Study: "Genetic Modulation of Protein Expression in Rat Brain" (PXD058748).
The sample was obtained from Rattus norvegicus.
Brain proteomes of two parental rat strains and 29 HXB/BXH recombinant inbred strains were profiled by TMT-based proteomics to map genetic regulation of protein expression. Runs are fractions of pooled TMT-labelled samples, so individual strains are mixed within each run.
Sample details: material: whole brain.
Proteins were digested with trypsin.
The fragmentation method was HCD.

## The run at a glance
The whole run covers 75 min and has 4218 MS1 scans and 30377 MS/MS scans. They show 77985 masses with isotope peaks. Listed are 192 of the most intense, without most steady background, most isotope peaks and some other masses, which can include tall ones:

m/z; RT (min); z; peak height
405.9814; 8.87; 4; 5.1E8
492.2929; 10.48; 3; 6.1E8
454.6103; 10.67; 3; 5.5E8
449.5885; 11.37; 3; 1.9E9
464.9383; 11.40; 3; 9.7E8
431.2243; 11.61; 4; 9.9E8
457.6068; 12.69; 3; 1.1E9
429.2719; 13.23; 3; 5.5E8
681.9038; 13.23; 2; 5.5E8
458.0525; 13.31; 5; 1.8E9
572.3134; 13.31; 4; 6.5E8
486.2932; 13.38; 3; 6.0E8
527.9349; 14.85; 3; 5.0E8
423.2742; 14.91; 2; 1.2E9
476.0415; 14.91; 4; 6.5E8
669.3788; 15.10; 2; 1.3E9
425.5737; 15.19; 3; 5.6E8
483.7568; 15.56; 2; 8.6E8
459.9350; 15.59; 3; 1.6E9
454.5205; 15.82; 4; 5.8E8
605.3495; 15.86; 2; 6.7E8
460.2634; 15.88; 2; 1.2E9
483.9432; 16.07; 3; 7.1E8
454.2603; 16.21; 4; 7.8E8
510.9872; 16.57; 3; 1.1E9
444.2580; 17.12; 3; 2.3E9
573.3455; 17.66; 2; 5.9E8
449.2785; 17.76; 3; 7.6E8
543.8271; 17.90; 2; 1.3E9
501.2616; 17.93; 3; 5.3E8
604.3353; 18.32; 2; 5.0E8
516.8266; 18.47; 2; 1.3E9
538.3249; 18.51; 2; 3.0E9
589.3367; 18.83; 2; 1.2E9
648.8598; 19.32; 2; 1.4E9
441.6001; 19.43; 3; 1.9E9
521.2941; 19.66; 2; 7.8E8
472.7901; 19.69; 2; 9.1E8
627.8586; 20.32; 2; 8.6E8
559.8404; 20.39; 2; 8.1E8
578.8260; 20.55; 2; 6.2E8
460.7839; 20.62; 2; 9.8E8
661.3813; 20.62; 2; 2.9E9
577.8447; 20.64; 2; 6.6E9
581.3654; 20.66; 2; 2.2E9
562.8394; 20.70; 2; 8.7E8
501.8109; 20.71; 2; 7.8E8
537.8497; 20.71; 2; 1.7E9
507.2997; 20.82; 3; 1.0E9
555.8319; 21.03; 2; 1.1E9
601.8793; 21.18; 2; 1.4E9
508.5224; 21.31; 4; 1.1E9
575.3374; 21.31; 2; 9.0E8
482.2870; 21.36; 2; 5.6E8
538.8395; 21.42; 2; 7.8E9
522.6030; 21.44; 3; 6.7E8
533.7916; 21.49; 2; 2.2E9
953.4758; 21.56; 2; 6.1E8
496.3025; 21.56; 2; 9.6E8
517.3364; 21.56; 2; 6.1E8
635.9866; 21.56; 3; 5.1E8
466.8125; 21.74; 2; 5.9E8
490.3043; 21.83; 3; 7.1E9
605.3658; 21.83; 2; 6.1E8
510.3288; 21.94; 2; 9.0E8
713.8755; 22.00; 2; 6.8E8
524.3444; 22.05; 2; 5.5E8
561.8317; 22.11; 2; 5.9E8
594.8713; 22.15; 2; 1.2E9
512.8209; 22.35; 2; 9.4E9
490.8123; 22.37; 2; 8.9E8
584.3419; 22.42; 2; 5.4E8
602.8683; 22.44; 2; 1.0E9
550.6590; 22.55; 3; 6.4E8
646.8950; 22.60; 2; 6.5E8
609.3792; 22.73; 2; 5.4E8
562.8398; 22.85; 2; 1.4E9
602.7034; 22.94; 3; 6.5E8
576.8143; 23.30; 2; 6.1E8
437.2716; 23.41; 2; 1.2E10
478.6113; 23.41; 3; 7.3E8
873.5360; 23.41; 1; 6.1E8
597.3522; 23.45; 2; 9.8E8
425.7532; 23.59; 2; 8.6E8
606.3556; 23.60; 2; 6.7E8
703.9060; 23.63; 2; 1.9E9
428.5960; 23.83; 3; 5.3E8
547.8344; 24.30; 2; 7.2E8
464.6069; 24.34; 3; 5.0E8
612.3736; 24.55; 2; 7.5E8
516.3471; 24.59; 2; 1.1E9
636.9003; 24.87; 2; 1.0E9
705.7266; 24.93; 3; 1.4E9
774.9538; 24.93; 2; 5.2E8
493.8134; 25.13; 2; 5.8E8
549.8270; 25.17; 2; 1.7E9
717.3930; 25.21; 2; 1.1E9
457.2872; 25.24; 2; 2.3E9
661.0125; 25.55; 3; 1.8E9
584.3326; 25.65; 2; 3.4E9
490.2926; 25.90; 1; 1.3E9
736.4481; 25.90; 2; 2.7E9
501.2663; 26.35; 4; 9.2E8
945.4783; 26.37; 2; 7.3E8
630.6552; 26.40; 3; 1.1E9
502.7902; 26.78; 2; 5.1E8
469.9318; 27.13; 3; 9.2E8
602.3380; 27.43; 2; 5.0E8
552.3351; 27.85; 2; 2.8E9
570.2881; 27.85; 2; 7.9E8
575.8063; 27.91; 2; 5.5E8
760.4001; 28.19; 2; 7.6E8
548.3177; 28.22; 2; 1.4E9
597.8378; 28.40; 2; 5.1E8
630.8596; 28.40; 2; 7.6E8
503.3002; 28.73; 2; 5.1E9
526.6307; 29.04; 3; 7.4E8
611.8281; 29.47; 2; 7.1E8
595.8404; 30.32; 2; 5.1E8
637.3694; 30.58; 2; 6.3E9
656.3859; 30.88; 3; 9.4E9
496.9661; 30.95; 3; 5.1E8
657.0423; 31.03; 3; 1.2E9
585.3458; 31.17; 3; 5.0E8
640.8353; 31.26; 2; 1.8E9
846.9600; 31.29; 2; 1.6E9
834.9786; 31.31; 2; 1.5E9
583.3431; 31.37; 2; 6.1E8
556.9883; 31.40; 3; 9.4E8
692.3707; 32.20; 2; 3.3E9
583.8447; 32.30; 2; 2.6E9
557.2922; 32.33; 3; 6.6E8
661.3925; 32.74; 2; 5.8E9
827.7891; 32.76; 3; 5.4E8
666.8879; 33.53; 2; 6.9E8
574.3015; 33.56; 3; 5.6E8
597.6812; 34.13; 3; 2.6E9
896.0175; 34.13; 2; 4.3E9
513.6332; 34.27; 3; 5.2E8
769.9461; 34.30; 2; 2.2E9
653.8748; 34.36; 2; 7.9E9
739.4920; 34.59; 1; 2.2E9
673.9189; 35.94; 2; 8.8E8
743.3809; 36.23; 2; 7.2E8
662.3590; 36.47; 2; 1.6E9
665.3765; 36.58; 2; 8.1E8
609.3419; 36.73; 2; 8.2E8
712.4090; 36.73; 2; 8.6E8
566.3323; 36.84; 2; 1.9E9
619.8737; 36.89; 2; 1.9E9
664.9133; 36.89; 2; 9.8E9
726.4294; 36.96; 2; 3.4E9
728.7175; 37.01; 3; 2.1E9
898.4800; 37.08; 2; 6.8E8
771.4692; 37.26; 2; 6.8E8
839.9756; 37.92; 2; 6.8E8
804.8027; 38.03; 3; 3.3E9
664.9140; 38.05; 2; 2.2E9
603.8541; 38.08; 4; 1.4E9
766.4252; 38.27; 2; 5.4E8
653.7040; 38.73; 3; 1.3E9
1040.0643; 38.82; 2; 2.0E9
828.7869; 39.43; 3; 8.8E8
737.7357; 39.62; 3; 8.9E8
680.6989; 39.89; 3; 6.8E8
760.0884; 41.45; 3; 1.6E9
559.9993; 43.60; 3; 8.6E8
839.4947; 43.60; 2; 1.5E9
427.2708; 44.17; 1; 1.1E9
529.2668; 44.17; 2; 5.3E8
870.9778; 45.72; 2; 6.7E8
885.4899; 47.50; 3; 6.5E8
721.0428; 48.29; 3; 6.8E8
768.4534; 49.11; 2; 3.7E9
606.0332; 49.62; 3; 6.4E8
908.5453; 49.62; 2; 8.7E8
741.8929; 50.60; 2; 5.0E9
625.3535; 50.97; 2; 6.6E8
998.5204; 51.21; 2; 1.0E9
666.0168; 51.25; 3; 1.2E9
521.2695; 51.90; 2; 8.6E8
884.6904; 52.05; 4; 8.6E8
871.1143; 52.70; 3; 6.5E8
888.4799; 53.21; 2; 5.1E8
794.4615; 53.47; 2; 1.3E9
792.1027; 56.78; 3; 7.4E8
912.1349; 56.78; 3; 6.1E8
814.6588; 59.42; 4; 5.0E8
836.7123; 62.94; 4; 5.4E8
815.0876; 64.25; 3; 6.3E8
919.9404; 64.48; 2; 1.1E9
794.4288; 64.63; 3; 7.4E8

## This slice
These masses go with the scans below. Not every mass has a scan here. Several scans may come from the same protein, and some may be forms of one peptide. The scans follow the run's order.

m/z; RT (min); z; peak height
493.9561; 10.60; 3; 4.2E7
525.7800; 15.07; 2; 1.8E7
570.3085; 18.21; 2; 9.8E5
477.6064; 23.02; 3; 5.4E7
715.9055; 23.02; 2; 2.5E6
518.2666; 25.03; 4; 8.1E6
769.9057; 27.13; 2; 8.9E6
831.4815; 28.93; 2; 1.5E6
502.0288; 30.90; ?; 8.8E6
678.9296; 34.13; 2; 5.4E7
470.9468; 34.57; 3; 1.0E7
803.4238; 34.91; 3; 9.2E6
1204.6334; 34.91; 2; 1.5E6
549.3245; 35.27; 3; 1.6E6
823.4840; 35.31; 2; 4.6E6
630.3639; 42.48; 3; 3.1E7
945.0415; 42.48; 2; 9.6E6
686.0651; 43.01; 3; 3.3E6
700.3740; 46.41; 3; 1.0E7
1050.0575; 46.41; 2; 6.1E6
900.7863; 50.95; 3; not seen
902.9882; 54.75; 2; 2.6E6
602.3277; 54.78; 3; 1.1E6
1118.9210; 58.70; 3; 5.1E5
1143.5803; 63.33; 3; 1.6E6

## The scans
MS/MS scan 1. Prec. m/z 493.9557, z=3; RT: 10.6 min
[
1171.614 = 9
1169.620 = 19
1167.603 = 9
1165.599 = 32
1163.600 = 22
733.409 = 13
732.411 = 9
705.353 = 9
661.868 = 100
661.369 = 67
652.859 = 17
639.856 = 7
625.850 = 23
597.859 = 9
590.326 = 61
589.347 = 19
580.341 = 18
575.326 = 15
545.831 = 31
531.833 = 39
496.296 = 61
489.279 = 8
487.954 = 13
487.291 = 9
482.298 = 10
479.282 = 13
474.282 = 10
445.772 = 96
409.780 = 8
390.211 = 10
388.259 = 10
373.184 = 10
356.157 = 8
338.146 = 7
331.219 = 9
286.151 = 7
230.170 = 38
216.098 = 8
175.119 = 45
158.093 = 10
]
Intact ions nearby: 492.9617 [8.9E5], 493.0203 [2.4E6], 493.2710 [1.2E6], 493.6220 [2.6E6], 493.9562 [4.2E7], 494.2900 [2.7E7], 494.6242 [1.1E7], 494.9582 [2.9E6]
Possible peptides: {"(tmt)-TSK(tmt)DTVSQR": "99%"}
Peaks accounted for:
[
1171.614 = 9 "unknown"
1169.620 = 19 "unknown"
1167.603 = 9 "unknown"
1165.599 = 32 "unknown"
1163.600 = 22 "unknown"
733.409 = 13 "unknown"
732.411 = 9 "unknown"
705.353 = 9 "y6"
661.868 = 100 "unknown"
661.369 = 67 "internal-SK(tmt)DT"
652.859 = 17 "unknown"
639.856 = 7 "unknown"
625.850 = 23 "unknown"
597.859 = 9 "unknown"
590.326 = 61 "y5"
589.347 = 19 "b7 2+"
580.341 = 18 "b7-H2O 2+"
575.326 = 15 "y8 2+"
545.831 = 31 "b6 2+"
531.833 = 39 "unknown"
496.296 = 61 "b5 2+"
489.279 = 8 "y4"
487.954 = 13 "prec-H2O 3+"
487.291 = 9 "b5-H2O 2+"
482.298 = 10 "unknown"
479.282 = 13 "unknown"
474.282 = 10 "unknown"
445.772 = 96 "b4 2+"
409.780 = 8 "unknown"
390.211 = 10 "y3"
388.259 = 10 "b3 2+"
373.184 = 10 "y3-NH3"
356.157 = 8 "unknown"
338.146 = 7 "unknown"
331.219 = 9 "b1"
286.151 = 7 "y2-NH3"
230.170 = 38 "intact tag"
216.098 = 8 "internal-SQ"
175.119 = 45 "y1"
158.093 = 10 "y1-NH3"
]

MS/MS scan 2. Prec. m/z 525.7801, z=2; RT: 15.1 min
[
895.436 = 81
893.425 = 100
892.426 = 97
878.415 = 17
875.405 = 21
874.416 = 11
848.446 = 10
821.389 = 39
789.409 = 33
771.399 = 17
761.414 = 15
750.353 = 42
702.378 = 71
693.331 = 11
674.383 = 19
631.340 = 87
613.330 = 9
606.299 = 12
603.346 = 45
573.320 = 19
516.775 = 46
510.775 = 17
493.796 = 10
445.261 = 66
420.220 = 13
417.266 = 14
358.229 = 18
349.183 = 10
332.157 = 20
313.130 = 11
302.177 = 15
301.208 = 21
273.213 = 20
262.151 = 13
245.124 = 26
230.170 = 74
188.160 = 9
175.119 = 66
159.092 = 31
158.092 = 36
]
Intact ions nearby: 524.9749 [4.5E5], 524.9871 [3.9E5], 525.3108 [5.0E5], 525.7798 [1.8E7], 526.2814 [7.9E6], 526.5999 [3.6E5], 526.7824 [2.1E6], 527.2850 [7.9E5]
Possible peptides: {"(tmt)-AGSWASSR": "99%"}
Peaks accounted for:
[
895.436 = 81 "unknown"
893.425 = 100 "unknown"
892.426 = 97 "unknown"
878.415 = 17 "unknown"
875.405 = 21 "unknown"
874.416 = 11 "unknown"
848.446 = 10 "unknown"
821.389 = 39 "unknown"
789.409 = 33 "b6"
771.399 = 17 "b6-H2O"
761.414 = 15 "a6"
750.353 = 42 "y7"
702.378 = 71 "b5"
693.331 = 11 "y6"
674.383 = 19 "a5"
631.340 = 87 "b4"
613.330 = 9 "b4-H2O"
606.299 = 12 "y5"
603.346 = 45 "a4"
573.320 = 19 "unknown"
516.775 = 46 "prec-H2O 2+"
510.775 = 17 "unknown"
493.796 = 10 "unknown"
445.261 = 66 "b3"
420.220 = 13 "y4"
417.266 = 14 "a3"
358.229 = 18 "b2"
349.183 = 10 "y3"
332.157 = 20 "y3-NH3"
313.130 = 11 "unknown"
302.177 = 15 "unknown"
301.208 = 21 "b1"
273.213 = 20 "a1"
262.151 = 13 "y2"
245.124 = 26 "y2-NH3"
230.170 = 74 "intact tag"
188.160 = 9 "unknown"
175.119 = 66 "y1"
159.092 = 31 "imm. W"
158.092 = 36 "y1-NH3"
]

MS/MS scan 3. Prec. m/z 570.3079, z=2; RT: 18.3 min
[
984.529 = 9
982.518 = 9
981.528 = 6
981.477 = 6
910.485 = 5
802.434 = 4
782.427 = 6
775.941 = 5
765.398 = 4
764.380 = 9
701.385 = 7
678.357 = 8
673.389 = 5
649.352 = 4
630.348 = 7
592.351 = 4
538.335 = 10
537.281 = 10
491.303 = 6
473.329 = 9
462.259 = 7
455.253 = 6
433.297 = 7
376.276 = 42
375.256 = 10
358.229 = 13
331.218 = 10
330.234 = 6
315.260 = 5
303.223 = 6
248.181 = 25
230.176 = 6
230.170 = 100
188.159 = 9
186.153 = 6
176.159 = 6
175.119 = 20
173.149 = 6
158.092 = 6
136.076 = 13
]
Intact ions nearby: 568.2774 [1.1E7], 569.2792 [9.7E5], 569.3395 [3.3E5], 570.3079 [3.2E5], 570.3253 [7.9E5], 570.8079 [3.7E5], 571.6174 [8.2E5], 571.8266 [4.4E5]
Possible peptides: {"(tmt)-TMPAATYR": "99%"}
Peaks accounted for:
[
984.529 = 9 "unknown"
982.518 = 9 "unknown"
981.528 = 6 "unknown"
981.477 = 6 "unknown"
910.485 = 5 "unknown"
802.434 = 4 "b6"
782.427 = 6 "unknown"
775.941 = 5 "unknown"
765.398 = 4 "unknown"
764.380 = 9 "unknown"
701.385 = 7 "b5"
678.357 = 8 "y6"
673.389 = 5 "a5"
649.352 = 4 "unknown"
630.348 = 7 "b4"
592.351 = 4 "unknown"
538.335 = 10 "unknown"
537.281 = 10 "unknown"
491.303 = 6 "unknown"
473.329 = 9 "unknown"
462.259 = 7 "b2"
455.253 = 6 "unknown"
433.297 = 7 "unknown"
376.276 = 42 "unknown"
375.256 = 10 "unknown"
358.229 = 13 "unknown"
331.218 = 10 "b1"
330.234 = 6 "unknown"
315.260 = 5 "unknown"
303.223 = 6 "a1"
248.181 = 25 "unknown"
230.176 = 6 "unknown"
230.170 = 100 "intact tag"
188.159 = 9 "unknown"
186.153 = 6 "unknown"
176.159 = 6 "unknown"
175.119 = 20 "y1"
173.149 = 6 "unknown"
158.092 = 6 "y1-NH3"
136.076 = 13 "imm. Y"
]

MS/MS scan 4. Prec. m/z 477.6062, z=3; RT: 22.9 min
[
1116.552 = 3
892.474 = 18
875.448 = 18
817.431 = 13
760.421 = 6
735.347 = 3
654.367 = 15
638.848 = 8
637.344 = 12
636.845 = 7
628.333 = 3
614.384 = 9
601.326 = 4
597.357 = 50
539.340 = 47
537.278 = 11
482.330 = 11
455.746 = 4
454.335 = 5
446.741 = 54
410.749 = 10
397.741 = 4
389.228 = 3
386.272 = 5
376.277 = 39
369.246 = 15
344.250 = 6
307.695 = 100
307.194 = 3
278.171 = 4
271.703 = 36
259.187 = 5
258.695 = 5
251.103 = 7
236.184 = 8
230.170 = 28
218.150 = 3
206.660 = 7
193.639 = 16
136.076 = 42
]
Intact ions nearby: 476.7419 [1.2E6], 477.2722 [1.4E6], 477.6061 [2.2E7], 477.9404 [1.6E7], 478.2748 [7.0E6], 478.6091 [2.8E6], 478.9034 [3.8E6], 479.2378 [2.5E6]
Possible peptides: {"(tmt)-RLDYDYK(tmt)": "99%"}
Peaks accounted for:
[
1116.552 = 3 "unknown"
892.474 = 18 "b5"
875.448 = 18 "b5-NH3"
817.431 = 13 "y4"
760.421 = 6 "b4-NH3"
735.347 = 3 "unknown"
654.367 = 15 "y3"
638.848 = 8 "unknown"
637.344 = 12 "y3-NH3"
636.845 = 7 "unknown"
628.333 = 3 "unknown"
614.384 = 9 "b3"
601.326 = 4 "unknown"
597.357 = 50 "b3-NH3"
539.340 = 47 "y2"
537.278 = 11 "unknown"
482.330 = 11 "b2-NH3"
455.746 = 4 "unknown"
454.335 = 5 "unknown"
446.741 = 54 "b5 2+"
410.749 = 10 "unknown"
397.741 = 4 "unknown"
389.228 = 3 "b4 2+"
386.272 = 5 "b1"
376.277 = 39 "y1"
369.246 = 15 "unknown"
344.250 = 6 "unknown"
307.695 = 100 "b3 2+"
307.194 = 3 "unknown"
278.171 = 4 "unknown"
271.703 = 36 "unknown"
259.187 = 5 "unknown"
258.695 = 5 "unknown"
251.103 = 7 "unknown"
236.184 = 8 "unknown"
230.170 = 28 "intact tag"
218.150 = 3 "unknown"
206.660 = 7 "unknown"
193.639 = 16 "b1 2+"
136.076 = 42 "imm. Y"
]

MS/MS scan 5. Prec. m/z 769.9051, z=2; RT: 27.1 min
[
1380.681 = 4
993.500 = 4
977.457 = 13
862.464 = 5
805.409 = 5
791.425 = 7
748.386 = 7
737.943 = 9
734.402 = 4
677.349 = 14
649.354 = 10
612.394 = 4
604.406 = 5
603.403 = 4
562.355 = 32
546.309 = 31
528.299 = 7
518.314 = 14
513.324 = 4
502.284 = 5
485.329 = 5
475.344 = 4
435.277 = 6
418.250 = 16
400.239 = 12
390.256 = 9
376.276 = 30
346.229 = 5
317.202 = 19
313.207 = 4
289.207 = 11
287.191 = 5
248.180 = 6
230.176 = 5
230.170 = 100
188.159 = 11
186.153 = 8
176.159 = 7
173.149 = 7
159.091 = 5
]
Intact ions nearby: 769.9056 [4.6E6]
Possible peptides: {"(tmt)-STQMAGGDWK(tmt)": "99%"}
Peaks accounted for:
[
1380.681 = 4 "unknown"
993.500 = 4 "y7"
977.457 = 13 "b8"
862.464 = 5 "y6"
805.409 = 5 "b6"
791.425 = 7 "y5"
748.386 = 7 "b5"
737.943 = 9 "unknown"
734.402 = 4 "y4"
677.349 = 14 "b4"
649.354 = 10 "a4"
612.394 = 4 "unknown"
604.406 = 5 "unknown"
603.403 = 4 "unknown"
562.355 = 32 "y2"
546.309 = 31 "b3"
528.299 = 7 "b3-H2O"
518.314 = 14 "a3"
513.324 = 4 "unknown"
502.284 = 5 "unknown"
485.329 = 5 "unknown"
475.344 = 4 "unknown"
435.277 = 6 "unknown"
418.250 = 16 "b2"
400.239 = 12 "b2-H2O"
390.256 = 9 "a2"
376.276 = 30 "y1"
346.229 = 5 "unknown"
317.202 = 19 "b1"
313.207 = 4 "unknown"
289.207 = 11 "a1"
287.191 = 5 "unknown"
248.180 = 6 "unknown"
230.176 = 5 "unknown"
230.170 = 100 "intact tag"
188.159 = 11 "unknown"
186.153 = 8 "unknown"
176.159 = 7 "unknown"
173.149 = 7 "unknown"
159.091 = 5 "imm. W"
]

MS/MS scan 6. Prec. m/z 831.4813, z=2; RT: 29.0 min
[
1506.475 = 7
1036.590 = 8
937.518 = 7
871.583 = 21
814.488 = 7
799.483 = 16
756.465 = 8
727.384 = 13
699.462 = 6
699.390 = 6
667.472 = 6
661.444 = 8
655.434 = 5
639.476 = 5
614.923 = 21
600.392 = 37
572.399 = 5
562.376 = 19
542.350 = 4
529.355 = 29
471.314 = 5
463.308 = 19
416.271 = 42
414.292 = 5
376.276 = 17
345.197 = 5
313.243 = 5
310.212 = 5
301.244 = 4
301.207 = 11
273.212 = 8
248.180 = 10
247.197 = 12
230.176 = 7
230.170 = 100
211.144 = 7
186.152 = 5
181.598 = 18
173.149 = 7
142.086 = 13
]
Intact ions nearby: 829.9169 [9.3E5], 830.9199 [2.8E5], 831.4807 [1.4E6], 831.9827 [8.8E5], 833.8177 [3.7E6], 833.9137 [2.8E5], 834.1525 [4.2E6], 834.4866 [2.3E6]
Possible peptides: {"(ac)-M(ox)EDK(tmt)PLVVSK(tmt)": "99%"}
Peaks accounted for:
[
1506.475 = 7 "unknown"
1036.590 = 8 "b7-CH4SO"
937.518 = 7 "b6-CH4SO"
871.583 = 21 "y6"
814.488 = 7 "unknown"
799.483 = 16 "prec-CH4SO 2+"
756.465 = 8 "unknown"
727.384 = 13 "b4-CH4SO"
699.462 = 6 "unknown"
699.390 = 6 "unknown"
667.472 = 6 "unknown"
661.444 = 8 "y4"
655.434 = 5 "unknown"
639.476 = 5 "unknown"
614.923 = 21 "y7 2+"
600.392 = 37 "unknown"
572.399 = 5 "unknown"
562.376 = 19 "y3"
542.350 = 4 "unknown"
529.355 = 29 "unknown"
471.314 = 5 "unknown"
463.308 = 19 "y2"
416.271 = 42 "unknown"
414.292 = 5 "unknown"
376.276 = 17 "y1"
345.197 = 5 "unknown"
313.243 = 5 "unknown"
310.212 = 5 "unknown"
301.244 = 4 "unknown"
301.207 = 11 "unknown"
273.212 = 8 "unknown"
248.180 = 10 "unknown"
247.197 = 12 "unknown"
230.176 = 7 "unknown"
230.170 = 100 "intact tag"
211.144 = 7 "unknown"
186.152 = 5 "unknown"
181.598 = 18 "unknown"
173.149 = 7 "unknown"
142.086 = 13 "unknown"
]

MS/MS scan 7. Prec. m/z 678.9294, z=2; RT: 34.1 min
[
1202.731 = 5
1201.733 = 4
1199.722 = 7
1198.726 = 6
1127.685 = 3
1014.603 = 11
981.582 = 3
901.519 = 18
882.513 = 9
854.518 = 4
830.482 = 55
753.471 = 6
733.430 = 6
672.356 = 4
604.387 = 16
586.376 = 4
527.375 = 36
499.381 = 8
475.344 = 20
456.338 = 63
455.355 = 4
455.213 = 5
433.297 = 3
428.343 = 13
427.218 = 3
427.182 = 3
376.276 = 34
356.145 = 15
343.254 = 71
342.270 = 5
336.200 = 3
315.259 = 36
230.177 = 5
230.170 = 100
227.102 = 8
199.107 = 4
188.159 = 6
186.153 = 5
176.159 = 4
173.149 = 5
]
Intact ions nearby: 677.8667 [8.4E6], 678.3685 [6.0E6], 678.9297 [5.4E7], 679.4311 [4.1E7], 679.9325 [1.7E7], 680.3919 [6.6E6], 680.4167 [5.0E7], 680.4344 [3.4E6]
Possible peptides: {"(tmt)-LLAPEEVK(tmt)": "99%"}
Peaks accounted for:
[
1202.731 = 5 "unknown"
1201.733 = 4 "unknown"
1199.722 = 7 "unknown"
1198.726 = 6 "unknown"
1127.685 = 3 "unknown"
1014.603 = 11 "y7"
981.582 = 3 "b7"
901.519 = 18 "y6"
882.513 = 9 "b6"
854.518 = 4 "a6"
830.482 = 55 "y5"
753.471 = 6 "b5"
733.430 = 6 "y4"
672.356 = 4 "unknown"
604.387 = 16 "y3"
586.376 = 4 "y3-H2O"
527.375 = 36 "b3"
499.381 = 8 "a3"
475.344 = 20 "y2"
456.338 = 63 "b2"
455.355 = 4 "unknown"
455.213 = 5 "internal-PEEV"
433.297 = 3 "unknown"
428.343 = 13 "a2"
427.218 = 3 "unknown"
427.182 = 3 "internal-APEE"
376.276 = 34 "y1"
356.145 = 15 "internal-PEE"
343.254 = 71 "b1"
342.270 = 5 "unknown"
336.200 = 3 "unknown"
315.259 = 36 "a1"
230.177 = 5 "unknown"
230.170 = 100 "intact tag"
227.102 = 8 "internal-PE"
199.107 = 4 "internal-PE-CO"
188.159 = 6 "unknown"
186.153 = 5 "unknown"
176.159 = 4 "unknown"
173.149 = 5 "unknown"
]

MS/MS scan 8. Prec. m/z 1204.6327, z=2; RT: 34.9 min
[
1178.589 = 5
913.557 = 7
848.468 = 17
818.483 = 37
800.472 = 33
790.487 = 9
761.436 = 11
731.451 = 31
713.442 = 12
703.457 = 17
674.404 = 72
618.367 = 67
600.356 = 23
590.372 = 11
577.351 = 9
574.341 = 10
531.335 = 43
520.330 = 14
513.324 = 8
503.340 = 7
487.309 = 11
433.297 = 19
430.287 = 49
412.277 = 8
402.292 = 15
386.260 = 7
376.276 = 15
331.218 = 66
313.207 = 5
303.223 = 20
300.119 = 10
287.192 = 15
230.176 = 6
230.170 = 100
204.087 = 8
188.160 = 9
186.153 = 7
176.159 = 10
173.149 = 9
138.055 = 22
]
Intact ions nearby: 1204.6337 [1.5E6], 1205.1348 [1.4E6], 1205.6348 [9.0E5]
Possible peptides: {"(tmt)-TVTSLSLPSDGTGDSSPGSGK(tmt)": "99%"}
Peaks accounted for:
[
1178.589 = 5 "y11"
913.557 = 7 "b7-H2O"
848.468 = 17 "y7"
818.483 = 37 "b6"
800.472 = 33 "b6-H2O"
790.487 = 9 "a6"
761.436 = 11 "y6"
731.451 = 31 "b5"
713.442 = 12 "b5-H2O"
703.457 = 17 "a5"
674.404 = 72 "y5"
618.367 = 67 "b4"
600.356 = 23 "b4-H2O"
590.372 = 11 "a4"
577.351 = 9 "y4"
574.341 = 10 "unknown"
531.335 = 43 "b3"
520.330 = 14 "y3"
513.324 = 8 "b3-H2O"
503.340 = 7 "a3"
487.309 = 11 "unknown"
433.297 = 19 "y2"
430.287 = 49 "b2"
412.277 = 8 "b2-H2O"
402.292 = 15 "a2"
386.260 = 7 "unknown"
376.276 = 15 "y1"
331.218 = 66 "b1"
313.207 = 5 "unknown"
303.223 = 20 "a1"
300.119 = 10 "internal-PSD"
287.192 = 15 "unknown"
230.176 = 6 "unknown"
230.170 = 100 "intact tag"
204.087 = 8 "unknown"
188.160 = 9 "unknown"
186.153 = 7 "unknown"
176.159 = 10 "unknown"
173.149 = 9 "unknown"
138.055 = 22 "unknown"
]

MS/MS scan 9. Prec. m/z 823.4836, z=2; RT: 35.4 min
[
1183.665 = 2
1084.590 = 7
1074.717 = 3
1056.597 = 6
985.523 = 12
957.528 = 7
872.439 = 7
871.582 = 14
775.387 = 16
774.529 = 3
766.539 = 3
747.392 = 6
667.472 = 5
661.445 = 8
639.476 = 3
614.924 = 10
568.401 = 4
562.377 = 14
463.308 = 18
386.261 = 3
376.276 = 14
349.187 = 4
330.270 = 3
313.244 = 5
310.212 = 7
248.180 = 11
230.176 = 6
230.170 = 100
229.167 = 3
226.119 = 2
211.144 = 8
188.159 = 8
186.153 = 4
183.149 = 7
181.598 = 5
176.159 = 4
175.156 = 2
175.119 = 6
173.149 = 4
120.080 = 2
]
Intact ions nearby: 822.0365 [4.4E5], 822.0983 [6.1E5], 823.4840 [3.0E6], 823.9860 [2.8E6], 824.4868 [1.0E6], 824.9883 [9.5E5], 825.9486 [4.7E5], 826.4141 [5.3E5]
Compared with scan 6, this peptide measures about 16.00 Da lighter. Recurring here: scan 6's y1, y2, y3, y4, y6 and y7 2+.
Possible peptides: {"(ac)-MEDK(tmt)PLVVSK(tmt)": "99%"}
Peaks accounted for:
[
1183.665 = 2 "b8"
1084.590 = 7 "b7"
1074.717 = 3 "unknown"
1056.597 = 6 "a7"
985.523 = 12 "b6"
957.528 = 7 "a6"
872.439 = 7 "b5"
871.582 = 14 "y6"
775.387 = 16 "b4"
774.529 = 3 "y5"
766.539 = 3 "unknown"
747.392 = 6 "a4"
667.472 = 5 "internal-K(tmt)PLV"
661.445 = 8 "y4"
639.476 = 3 "unknown"
614.924 = 10 "y7 2+"
568.401 = 4 "internal-K(tmt)PL"
562.377 = 14 "y3"
463.308 = 18 "y2"
386.261 = 3 "unknown"
376.276 = 14 "y1"
349.187 = 4 "unknown"
330.270 = 3 "unknown"
313.244 = 5 "unknown"
310.212 = 7 "internal-PLV"
248.180 = 11 "unknown"
230.176 = 6 "unknown"
230.170 = 100 "intact tag"
229.167 = 3 "unknown"
226.119 = 2 "unknown"
211.144 = 8 "unknown"
188.159 = 8 "unknown"
186.153 = 4 "unknown"
183.149 = 7 "unknown"
181.598 = 5 "unknown"
176.159 = 4 "unknown"
175.156 = 2 "unknown"
175.119 = 6 "unknown"
173.149 = 4 "unknown"
120.080 = 2 "unknown"
]

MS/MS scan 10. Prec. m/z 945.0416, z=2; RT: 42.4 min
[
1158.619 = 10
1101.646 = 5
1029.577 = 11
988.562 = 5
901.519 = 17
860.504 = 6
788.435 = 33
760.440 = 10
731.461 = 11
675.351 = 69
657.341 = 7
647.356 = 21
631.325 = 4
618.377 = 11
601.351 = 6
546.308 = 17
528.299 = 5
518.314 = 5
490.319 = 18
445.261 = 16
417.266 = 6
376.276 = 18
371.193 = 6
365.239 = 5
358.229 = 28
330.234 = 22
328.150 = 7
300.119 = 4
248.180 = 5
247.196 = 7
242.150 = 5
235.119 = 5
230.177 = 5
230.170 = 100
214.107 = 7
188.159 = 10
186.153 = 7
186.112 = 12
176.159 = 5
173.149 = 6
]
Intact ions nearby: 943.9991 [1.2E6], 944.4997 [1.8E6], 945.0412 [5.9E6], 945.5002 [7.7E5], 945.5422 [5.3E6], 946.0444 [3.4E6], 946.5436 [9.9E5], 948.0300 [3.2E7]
Possible peptides: {"(tmt)-QSTEILQELQNK(tmt)": "99%"}
Peaks accounted for:
[
1158.619 = 10 "b8"
1101.646 = 5 "y7"
1029.577 = 11 "b7"
988.562 = 5 "y6"
901.519 = 17 "b6"
860.504 = 6 "y5"
788.435 = 33 "b5"
760.440 = 10 "a5"
731.461 = 11 "y4"
675.351 = 69 "b4"
657.341 = 7 "b4-H2O"
647.356 = 21 "a4"
631.325 = 4 "unknown"
618.377 = 11 "y3"
601.351 = 6 "y3-NH3"
546.308 = 17 "b3"
528.299 = 5 "b3-H2O"
518.314 = 5 "a3"
490.319 = 18 "y2"
445.261 = 16 "b2"
417.266 = 6 "a2"
376.276 = 18 "y1"
371.193 = 6 "internal-LQE"
365.239 = 5 "unknown"
358.229 = 28 "b1"
330.234 = 22 "a1"
328.150 = 7 "unknown"
300.119 = 4 "unknown"
248.180 = 5 "unknown"
247.196 = 7 "unknown"
242.150 = 5 "internal-LQ"
235.119 = 5 "unknown"
230.177 = 5 "unknown"
230.170 = 100 "intact tag"
214.107 = 7 "unknown"
188.159 = 10 "unknown"
186.153 = 7 "unknown"
186.112 = 12 "unknown"
176.159 = 5 "unknown"
173.149 = 6 "unknown"
]

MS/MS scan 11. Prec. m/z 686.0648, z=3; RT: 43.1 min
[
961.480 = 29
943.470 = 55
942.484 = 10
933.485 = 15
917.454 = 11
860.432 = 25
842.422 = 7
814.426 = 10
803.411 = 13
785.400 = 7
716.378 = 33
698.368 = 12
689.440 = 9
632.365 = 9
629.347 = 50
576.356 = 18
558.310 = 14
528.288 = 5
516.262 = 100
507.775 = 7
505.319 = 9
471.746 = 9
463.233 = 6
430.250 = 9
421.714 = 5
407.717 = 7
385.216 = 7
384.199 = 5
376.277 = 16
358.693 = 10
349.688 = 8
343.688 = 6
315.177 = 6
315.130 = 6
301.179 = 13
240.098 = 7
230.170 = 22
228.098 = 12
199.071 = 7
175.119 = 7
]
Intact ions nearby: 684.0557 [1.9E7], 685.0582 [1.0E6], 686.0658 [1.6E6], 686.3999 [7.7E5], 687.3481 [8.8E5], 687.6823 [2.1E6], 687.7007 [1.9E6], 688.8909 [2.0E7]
Possible peptides: {"(tmt)-EAQQQQLQALIAEK(tmt)": "99%"}
Peaks accounted for:
[
961.480 = 29 "unknown"
943.470 = 55 "unknown"
942.484 = 10 "b6"
933.485 = 15 "unknown"
917.454 = 11 "unknown"
860.432 = 25 "unknown"
842.422 = 7 "unknown"
814.426 = 10 "b5"
803.411 = 13 "unknown"
785.400 = 7 "unknown"
716.378 = 33 "unknown"
698.368 = 12 "unknown"
689.440 = 9 "y4"
632.365 = 9 "unknown"
629.347 = 50 "unknown"
576.356 = 18 "y3"
558.310 = 14 "b3"
528.288 = 5 "unknown"
516.262 = 100 "unknown"
507.775 = 7 "unknown"
505.319 = 9 "y2"
471.746 = 9 "unknown"
463.233 = 6 "unknown"
430.250 = 9 "b2"
421.714 = 5 "unknown"
407.717 = 7 "unknown"
385.216 = 7 "unknown"
384.199 = 5 "unknown"
376.277 = 16 "y1"
358.693 = 10 "unknown"
349.688 = 8 "unknown"
343.688 = 6 "unknown"
315.177 = 6 "unknown"
315.130 = 6 "unknown"
301.179 = 13 "unknown"
240.098 = 7 "unknown"
230.170 = 22 "intact tag"
228.098 = 12 "unknown"
199.071 = 7 "unknown"
175.119 = 7 "unknown"
]

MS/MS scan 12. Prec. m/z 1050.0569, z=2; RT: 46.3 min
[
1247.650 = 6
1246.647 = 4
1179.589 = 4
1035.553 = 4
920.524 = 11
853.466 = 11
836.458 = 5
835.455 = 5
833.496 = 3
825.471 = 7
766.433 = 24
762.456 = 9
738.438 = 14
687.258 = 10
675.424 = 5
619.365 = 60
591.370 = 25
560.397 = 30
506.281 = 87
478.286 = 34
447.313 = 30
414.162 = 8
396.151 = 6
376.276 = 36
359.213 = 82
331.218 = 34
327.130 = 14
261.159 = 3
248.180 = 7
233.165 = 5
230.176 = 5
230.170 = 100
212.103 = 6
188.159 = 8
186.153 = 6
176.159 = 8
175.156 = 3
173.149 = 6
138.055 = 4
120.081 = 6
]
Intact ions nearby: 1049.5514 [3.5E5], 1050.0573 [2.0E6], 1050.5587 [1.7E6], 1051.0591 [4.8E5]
Possible peptides: {"(tmt)-EFLFSPNDSASDIAK(tmt)": "99%"}
Peaks accounted for:
[
1247.650 = 6 "y10 iso1"
1246.647 = 4 "y10"
1179.589 = 4 "b8"
1035.553 = 4 "y8"
920.524 = 11 "y7"
853.466 = 11 "b5"
836.458 = 5 "unknown"
835.455 = 5 "b5-H2O"
833.496 = 3 "y6"
825.471 = 7 "a5"
766.433 = 24 "b4"
762.456 = 9 "y5"
738.438 = 14 "a4"
687.258 = 10 "unknown"
675.424 = 5 "y4"
619.365 = 60 "b3"
591.370 = 25 "a3"
560.397 = 30 "y3"
506.281 = 87 "b2"
478.286 = 34 "a2"
447.313 = 30 "y2"
414.162 = 8 "internal-SPND"
396.151 = 6 "unknown"
376.276 = 36 "y1"
359.213 = 82 "b1"
331.218 = 34 "a1"
327.130 = 14 "internal-PND"
261.159 = 3 "internal-FL"
248.180 = 7 "unknown"
233.165 = 5 "internal-FL-CO"
230.176 = 5 "unknown"
230.170 = 100 "intact tag"
212.103 = 6 "internal-PN"
188.159 = 8 "unknown"
186.153 = 6 "unknown"
176.159 = 8 "unknown"
175.156 = 3 "unknown"
173.149 = 6 "unknown"
138.055 = 4 "unknown"
120.081 = 6 "imm. F"
]

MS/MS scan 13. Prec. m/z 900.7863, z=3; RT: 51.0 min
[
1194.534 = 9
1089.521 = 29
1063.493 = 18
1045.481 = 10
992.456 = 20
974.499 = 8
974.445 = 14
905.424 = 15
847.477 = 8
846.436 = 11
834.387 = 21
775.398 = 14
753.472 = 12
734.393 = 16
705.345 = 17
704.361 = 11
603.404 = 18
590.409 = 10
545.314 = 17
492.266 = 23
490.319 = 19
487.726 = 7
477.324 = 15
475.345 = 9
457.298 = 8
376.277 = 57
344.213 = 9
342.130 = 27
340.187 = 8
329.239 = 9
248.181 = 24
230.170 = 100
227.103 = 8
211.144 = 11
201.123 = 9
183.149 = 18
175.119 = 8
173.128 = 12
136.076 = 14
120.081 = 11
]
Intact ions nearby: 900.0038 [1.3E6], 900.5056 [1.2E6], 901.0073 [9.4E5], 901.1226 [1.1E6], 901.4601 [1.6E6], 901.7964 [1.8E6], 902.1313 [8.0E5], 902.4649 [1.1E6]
Possible peptides: {"(tmt)-VSEC(cam)EASAMLPLEC(cam)QYLNK(tmt)": "99%"}
Peaks accounted for:
[
1194.534 = 9 "b9"
1089.521 = 29 "unknown"
1063.493 = 18 "b8"
1045.481 = 10 "b8-H2O"
992.456 = 20 "b7"
974.499 = 8 "unknown"
974.445 = 14 "b7-H2O"
905.424 = 15 "b6"
847.477 = 8 "unknown"
846.436 = 11 "y12-NH3 2+"
834.387 = 21 "b5"
775.398 = 14 "unknown"
753.472 = 12 "unknown"
734.393 = 16 "unknown"
705.345 = 17 "b4"
704.361 = 11 "unknown"
603.404 = 18 "y3"
590.409 = 10 "unknown"
545.314 = 17 "b3"
492.266 = 23 "unknown"
490.319 = 19 "y2"
487.726 = 7 "unknown"
477.324 = 15 "unknown"
475.345 = 9 "unknown"
457.298 = 8 "unknown"
376.277 = 57 "y1"
344.213 = 9 "unknown"
342.130 = 27 "unknown"
340.187 = 8 "internal-PLE"
329.239 = 9 "b1"
248.181 = 24 "unknown"
230.170 = 100 "intact tag"
227.103 = 8 "unknown"
211.144 = 11 "unknown"
201.123 = 9 "unknown"
183.149 = 18 "unknown"
175.119 = 8 "unknown"
173.128 = 12 "unknown"
136.076 = 14 "imm. Y"
120.081 = 11 "unknown"
]
Probably co-isolated: (tmt)-NISC(cam)AAQDPEDLSTFAYITK(tmt) (3+, m/z 901.46): 457.298 -> b2, 477.324 -> y2, 590.409 -> y3, 704.361 -> b4, 753.472 -> y4, 775.398 -> b5, 974.499 -> b7, 1089.521 -> b8

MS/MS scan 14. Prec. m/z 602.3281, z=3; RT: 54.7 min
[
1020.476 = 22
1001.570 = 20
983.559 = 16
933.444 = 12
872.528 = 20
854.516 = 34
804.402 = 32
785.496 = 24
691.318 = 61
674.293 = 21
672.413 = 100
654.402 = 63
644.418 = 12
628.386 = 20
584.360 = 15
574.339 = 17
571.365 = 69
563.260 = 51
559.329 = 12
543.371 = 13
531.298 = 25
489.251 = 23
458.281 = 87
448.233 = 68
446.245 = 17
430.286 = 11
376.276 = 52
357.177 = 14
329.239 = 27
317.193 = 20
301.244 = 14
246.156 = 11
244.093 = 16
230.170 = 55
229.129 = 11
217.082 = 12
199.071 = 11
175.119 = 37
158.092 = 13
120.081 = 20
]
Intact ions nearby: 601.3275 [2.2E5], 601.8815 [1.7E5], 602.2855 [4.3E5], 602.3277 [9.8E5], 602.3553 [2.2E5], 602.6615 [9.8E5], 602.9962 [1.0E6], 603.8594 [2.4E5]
Possible peptides: {"(tmt)-VELTLSELQDMAAR": "99%"}
Peaks accounted for:
[
1020.476 = 22 "y9"
1001.570 = 20 "b7"
983.559 = 16 "b7-H2O"
933.444 = 12 "y8"
872.528 = 20 "b6"
854.516 = 34 "b6-H2O"
804.402 = 32 "y7"
785.496 = 24 "b5"
691.318 = 61 "y6"
674.293 = 21 "y6-NH3"
672.413 = 100 "b4"
654.402 = 63 "b4-H2O"
644.418 = 12 "a4"
628.386 = 20 "unknown"
584.360 = 15 "unknown"
574.339 = 17 "unknown"
571.365 = 69 "b3"
563.260 = 51 "y5"
559.329 = 12 "unknown"
543.371 = 13 "a3"
531.298 = 25 "unknown"
489.251 = 23 "unknown"
458.281 = 87 "b2"
448.233 = 68 "y4"
446.245 = 17 "unknown"
430.286 = 11 "a2"
376.276 = 52 "unknown"
357.177 = 14 "internal-LQD"
329.239 = 27 "b1"
317.193 = 20 "y3"
301.244 = 14 "a1"
246.156 = 11 "y2"
244.093 = 16 "internal-QD"
230.170 = 55 "intact tag"
229.129 = 11 "y2-NH3"
217.082 = 12 "internal-SE"
199.071 = 11 "internal-SE-H2O"
175.119 = 37 "y1"
158.092 = 13 "y1-NH3"
120.081 = 20 "unknown"
]

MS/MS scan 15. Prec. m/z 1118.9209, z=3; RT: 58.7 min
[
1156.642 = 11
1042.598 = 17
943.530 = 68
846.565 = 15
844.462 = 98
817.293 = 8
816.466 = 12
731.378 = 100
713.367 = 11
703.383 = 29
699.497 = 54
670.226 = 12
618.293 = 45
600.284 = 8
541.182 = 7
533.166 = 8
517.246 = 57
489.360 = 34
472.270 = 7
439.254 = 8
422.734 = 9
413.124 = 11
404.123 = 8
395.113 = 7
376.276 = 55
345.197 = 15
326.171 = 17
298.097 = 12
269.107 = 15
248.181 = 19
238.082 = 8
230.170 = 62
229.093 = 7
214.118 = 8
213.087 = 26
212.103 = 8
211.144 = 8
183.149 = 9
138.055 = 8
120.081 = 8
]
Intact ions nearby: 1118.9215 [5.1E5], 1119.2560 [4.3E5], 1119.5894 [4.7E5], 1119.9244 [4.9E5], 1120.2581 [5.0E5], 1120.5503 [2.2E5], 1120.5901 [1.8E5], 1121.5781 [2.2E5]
Possible peptides: {"(tmt)-DGDTLIVVNNPDLLMHC(cam)DQEFPILK(tmt)": "99%"}
Peaks accounted for:
[
1156.642 = 11 "b9"
1042.598 = 17 "b8"
943.530 = 68 "b7"
846.565 = 15 "y5"
844.462 = 98 "b6"
817.293 = 8 "unknown"
816.466 = 12 "a6"
731.378 = 100 "b5"
713.367 = 11 "b5-H2O"
703.383 = 29 "a5"
699.497 = 54 "y4"
670.226 = 12 "unknown"
618.293 = 45 "b4"
600.284 = 8 "b4-H2O"
541.182 = 7 "internal-HC(cam)DQ"
533.166 = 8 "internal-C(cam)DQE"
517.246 = 57 "b3"
489.360 = 34 "y2"
472.270 = 7 "unknown"
439.254 = 8 "internal-PDLL"
422.734 = 9 "unknown"
413.124 = 11 "internal-HC(cam)D"
404.123 = 8 "internal-C(cam)DQ"
395.113 = 7 "unknown"
376.276 = 55 "y1"
345.197 = 15 "b1"
326.171 = 17 "internal-PDL"
298.097 = 12 "internal-HC(cam)"
269.107 = 15 "internal-MH"
248.181 = 19 "unknown"
238.082 = 8 "unknown"
230.170 = 62 "intact tag"
229.093 = 7 "internal-NN"
214.118 = 8 "internal-VN"
213.087 = 26 "internal-PD"
212.103 = 8 "internal-NP"
211.144 = 8 "internal-PI"
183.149 = 9 "internal-PI-CO"
138.055 = 8 "unknown"
120.081 = 8 "imm. F"
]

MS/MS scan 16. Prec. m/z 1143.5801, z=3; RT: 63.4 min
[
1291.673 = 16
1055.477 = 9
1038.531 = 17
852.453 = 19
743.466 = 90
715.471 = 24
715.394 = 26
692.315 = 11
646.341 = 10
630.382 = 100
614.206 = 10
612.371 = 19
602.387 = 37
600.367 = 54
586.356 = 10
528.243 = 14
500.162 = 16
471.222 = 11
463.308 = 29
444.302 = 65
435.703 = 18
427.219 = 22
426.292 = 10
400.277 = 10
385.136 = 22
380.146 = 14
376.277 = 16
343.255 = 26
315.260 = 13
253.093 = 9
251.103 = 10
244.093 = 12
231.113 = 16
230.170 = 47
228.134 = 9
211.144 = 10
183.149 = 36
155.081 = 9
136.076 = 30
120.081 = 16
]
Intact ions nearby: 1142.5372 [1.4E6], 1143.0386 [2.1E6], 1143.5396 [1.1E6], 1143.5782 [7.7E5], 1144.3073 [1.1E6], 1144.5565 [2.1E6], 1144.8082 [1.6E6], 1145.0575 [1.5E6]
Possible peptides: {"(tmt)-HLDC(cam)DANLLETVPPDVGSMESLELLYLR": "60%"}
Peaks accounted for:
[
1291.673 = 16 "unknown"
1055.477 = 9 "b7"
1038.531 = 17 "unknown"
852.453 = 19 "unknown"
743.466 = 90 "unknown"
715.471 = 24 "unknown"
715.394 = 26 "unknown"
692.315 = 11 "unknown"
646.341 = 10 "unknown"
630.382 = 100 "unknown"
614.206 = 10 "unknown"
612.371 = 19 "unknown"
602.387 = 37 "unknown"
600.367 = 54 "unknown"
586.356 = 10 "unknown"
528.243 = 14 "b7 2+"
500.162 = 16 "unknown"
471.222 = 11 "b6 2+"
463.308 = 29 "unknown"
444.302 = 65 "unknown"
435.703 = 18 "b5 2+"
427.219 = 22 "unknown"
426.292 = 10 "unknown"
400.277 = 10 "unknown"
385.136 = 22 "unknown"
380.146 = 14 "unknown"
376.277 = 16 "unknown"
343.255 = 26 "unknown"
315.260 = 13 "unknown"
253.093 = 9 "unknown"
251.103 = 10 "unknown"
244.093 = 12 "unknown"
231.113 = 16 "unknown"
230.170 = 47 "intact tag"
228.134 = 9 "unknown"
211.144 = 10 "unknown"
183.149 = 36 "unknown"
155.081 = 9 "unknown"
136.076 = 30 "imm. Y"
120.081 = 16 "unknown"
]

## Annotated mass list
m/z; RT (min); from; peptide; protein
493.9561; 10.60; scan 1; (tmt)-TSK(tmt)DTVSQR; Ap2a2
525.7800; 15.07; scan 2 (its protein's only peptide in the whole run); (tmt)-AGSWASSR; Patj (rests on one peptide)
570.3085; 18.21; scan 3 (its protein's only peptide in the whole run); (tmt)-TMPAATYR; Apba3 (rests on one peptide)
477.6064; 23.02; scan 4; (tmt)-RLDYDYK(tmt); Sh3gl3
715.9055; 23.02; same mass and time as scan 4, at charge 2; (tmt)-RLDYDYK(tmt); Sh3gl3
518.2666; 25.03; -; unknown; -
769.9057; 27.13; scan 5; (tmt)-STQMAGGDWK(tmt); Ppp1r13b
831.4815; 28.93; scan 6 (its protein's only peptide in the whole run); (ac)-M(ox)EDK(tmt)PLVVSK(tmt); Psmg3 (rests on one peptide)
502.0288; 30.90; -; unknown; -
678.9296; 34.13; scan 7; (tmt)-LLAPEEVK(tmt); Kctd16
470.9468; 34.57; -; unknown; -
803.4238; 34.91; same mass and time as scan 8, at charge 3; (tmt)-TVTSLSLPSDGTGDSSPGSGK(tmt); Gprin3
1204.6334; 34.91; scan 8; (tmt)-TVTSLSLPSDGTGDSSPGSGK(tmt); Gprin3
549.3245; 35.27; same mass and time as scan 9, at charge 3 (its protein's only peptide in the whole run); (ac)-MEDK(tmt)PLVVSK(tmt); Psmg3 (rests on one peptide)
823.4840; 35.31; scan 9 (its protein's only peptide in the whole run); (ac)-MEDK(tmt)PLVVSK(tmt); Psmg3 (rests on one peptide)
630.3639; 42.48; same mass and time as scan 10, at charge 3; (tmt)-QSTEILQELQNK(tmt); Sh3gl3
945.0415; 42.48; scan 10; (tmt)-QSTEILQELQNK(tmt); Sh3gl3
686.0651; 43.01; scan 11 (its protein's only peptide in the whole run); (tmt)-EAQQQQLQALIAEK(tmt); Ift20 (rests on one peptide)
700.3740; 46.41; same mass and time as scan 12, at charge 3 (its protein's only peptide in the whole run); (tmt)-EFLFSPNDSASDIAK(tmt); Ubl3 (rests on one peptide)
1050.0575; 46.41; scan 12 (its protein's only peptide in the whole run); (tmt)-EFLFSPNDSASDIAK(tmt); Ubl3 (rests on one peptide)
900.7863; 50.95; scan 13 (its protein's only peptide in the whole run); (tmt)-VSEC(cam)EASAMLPLEC(cam)QYLNK(tmt); Nelfa (rests on one peptide)
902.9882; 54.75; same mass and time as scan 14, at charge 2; (tmt)-VELTLSELQDMAAR; Ppp1r13b
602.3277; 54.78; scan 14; (tmt)-VELTLSELQDMAAR; Ppp1r13b
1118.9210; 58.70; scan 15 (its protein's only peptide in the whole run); (tmt)-DGDTLIVVNNPDLLMHC(cam)DQEFPILK(tmt); Pigx (rests on one peptide)
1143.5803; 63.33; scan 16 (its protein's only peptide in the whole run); (tmt)-HLDC(cam)DANLLETVPPDVGSMESLELLYLR (uncertain); Lrrc40, if the peptide is right (rests on one peptide)

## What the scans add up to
- Scans 4 and 10: 2 peptides of Endophilin-A3 (Sh3gl3, O35180). These scans cover residues 165-171 and 228-239 of its 347 residues.
- Scans 5 and 14: 2 peptides of Protein phosphatase 1, regulatory subunit 13B (Ppp1r13b, A0ABK0LM46). These scans cover residues 221-234 and 498-507 of its 1185 residues.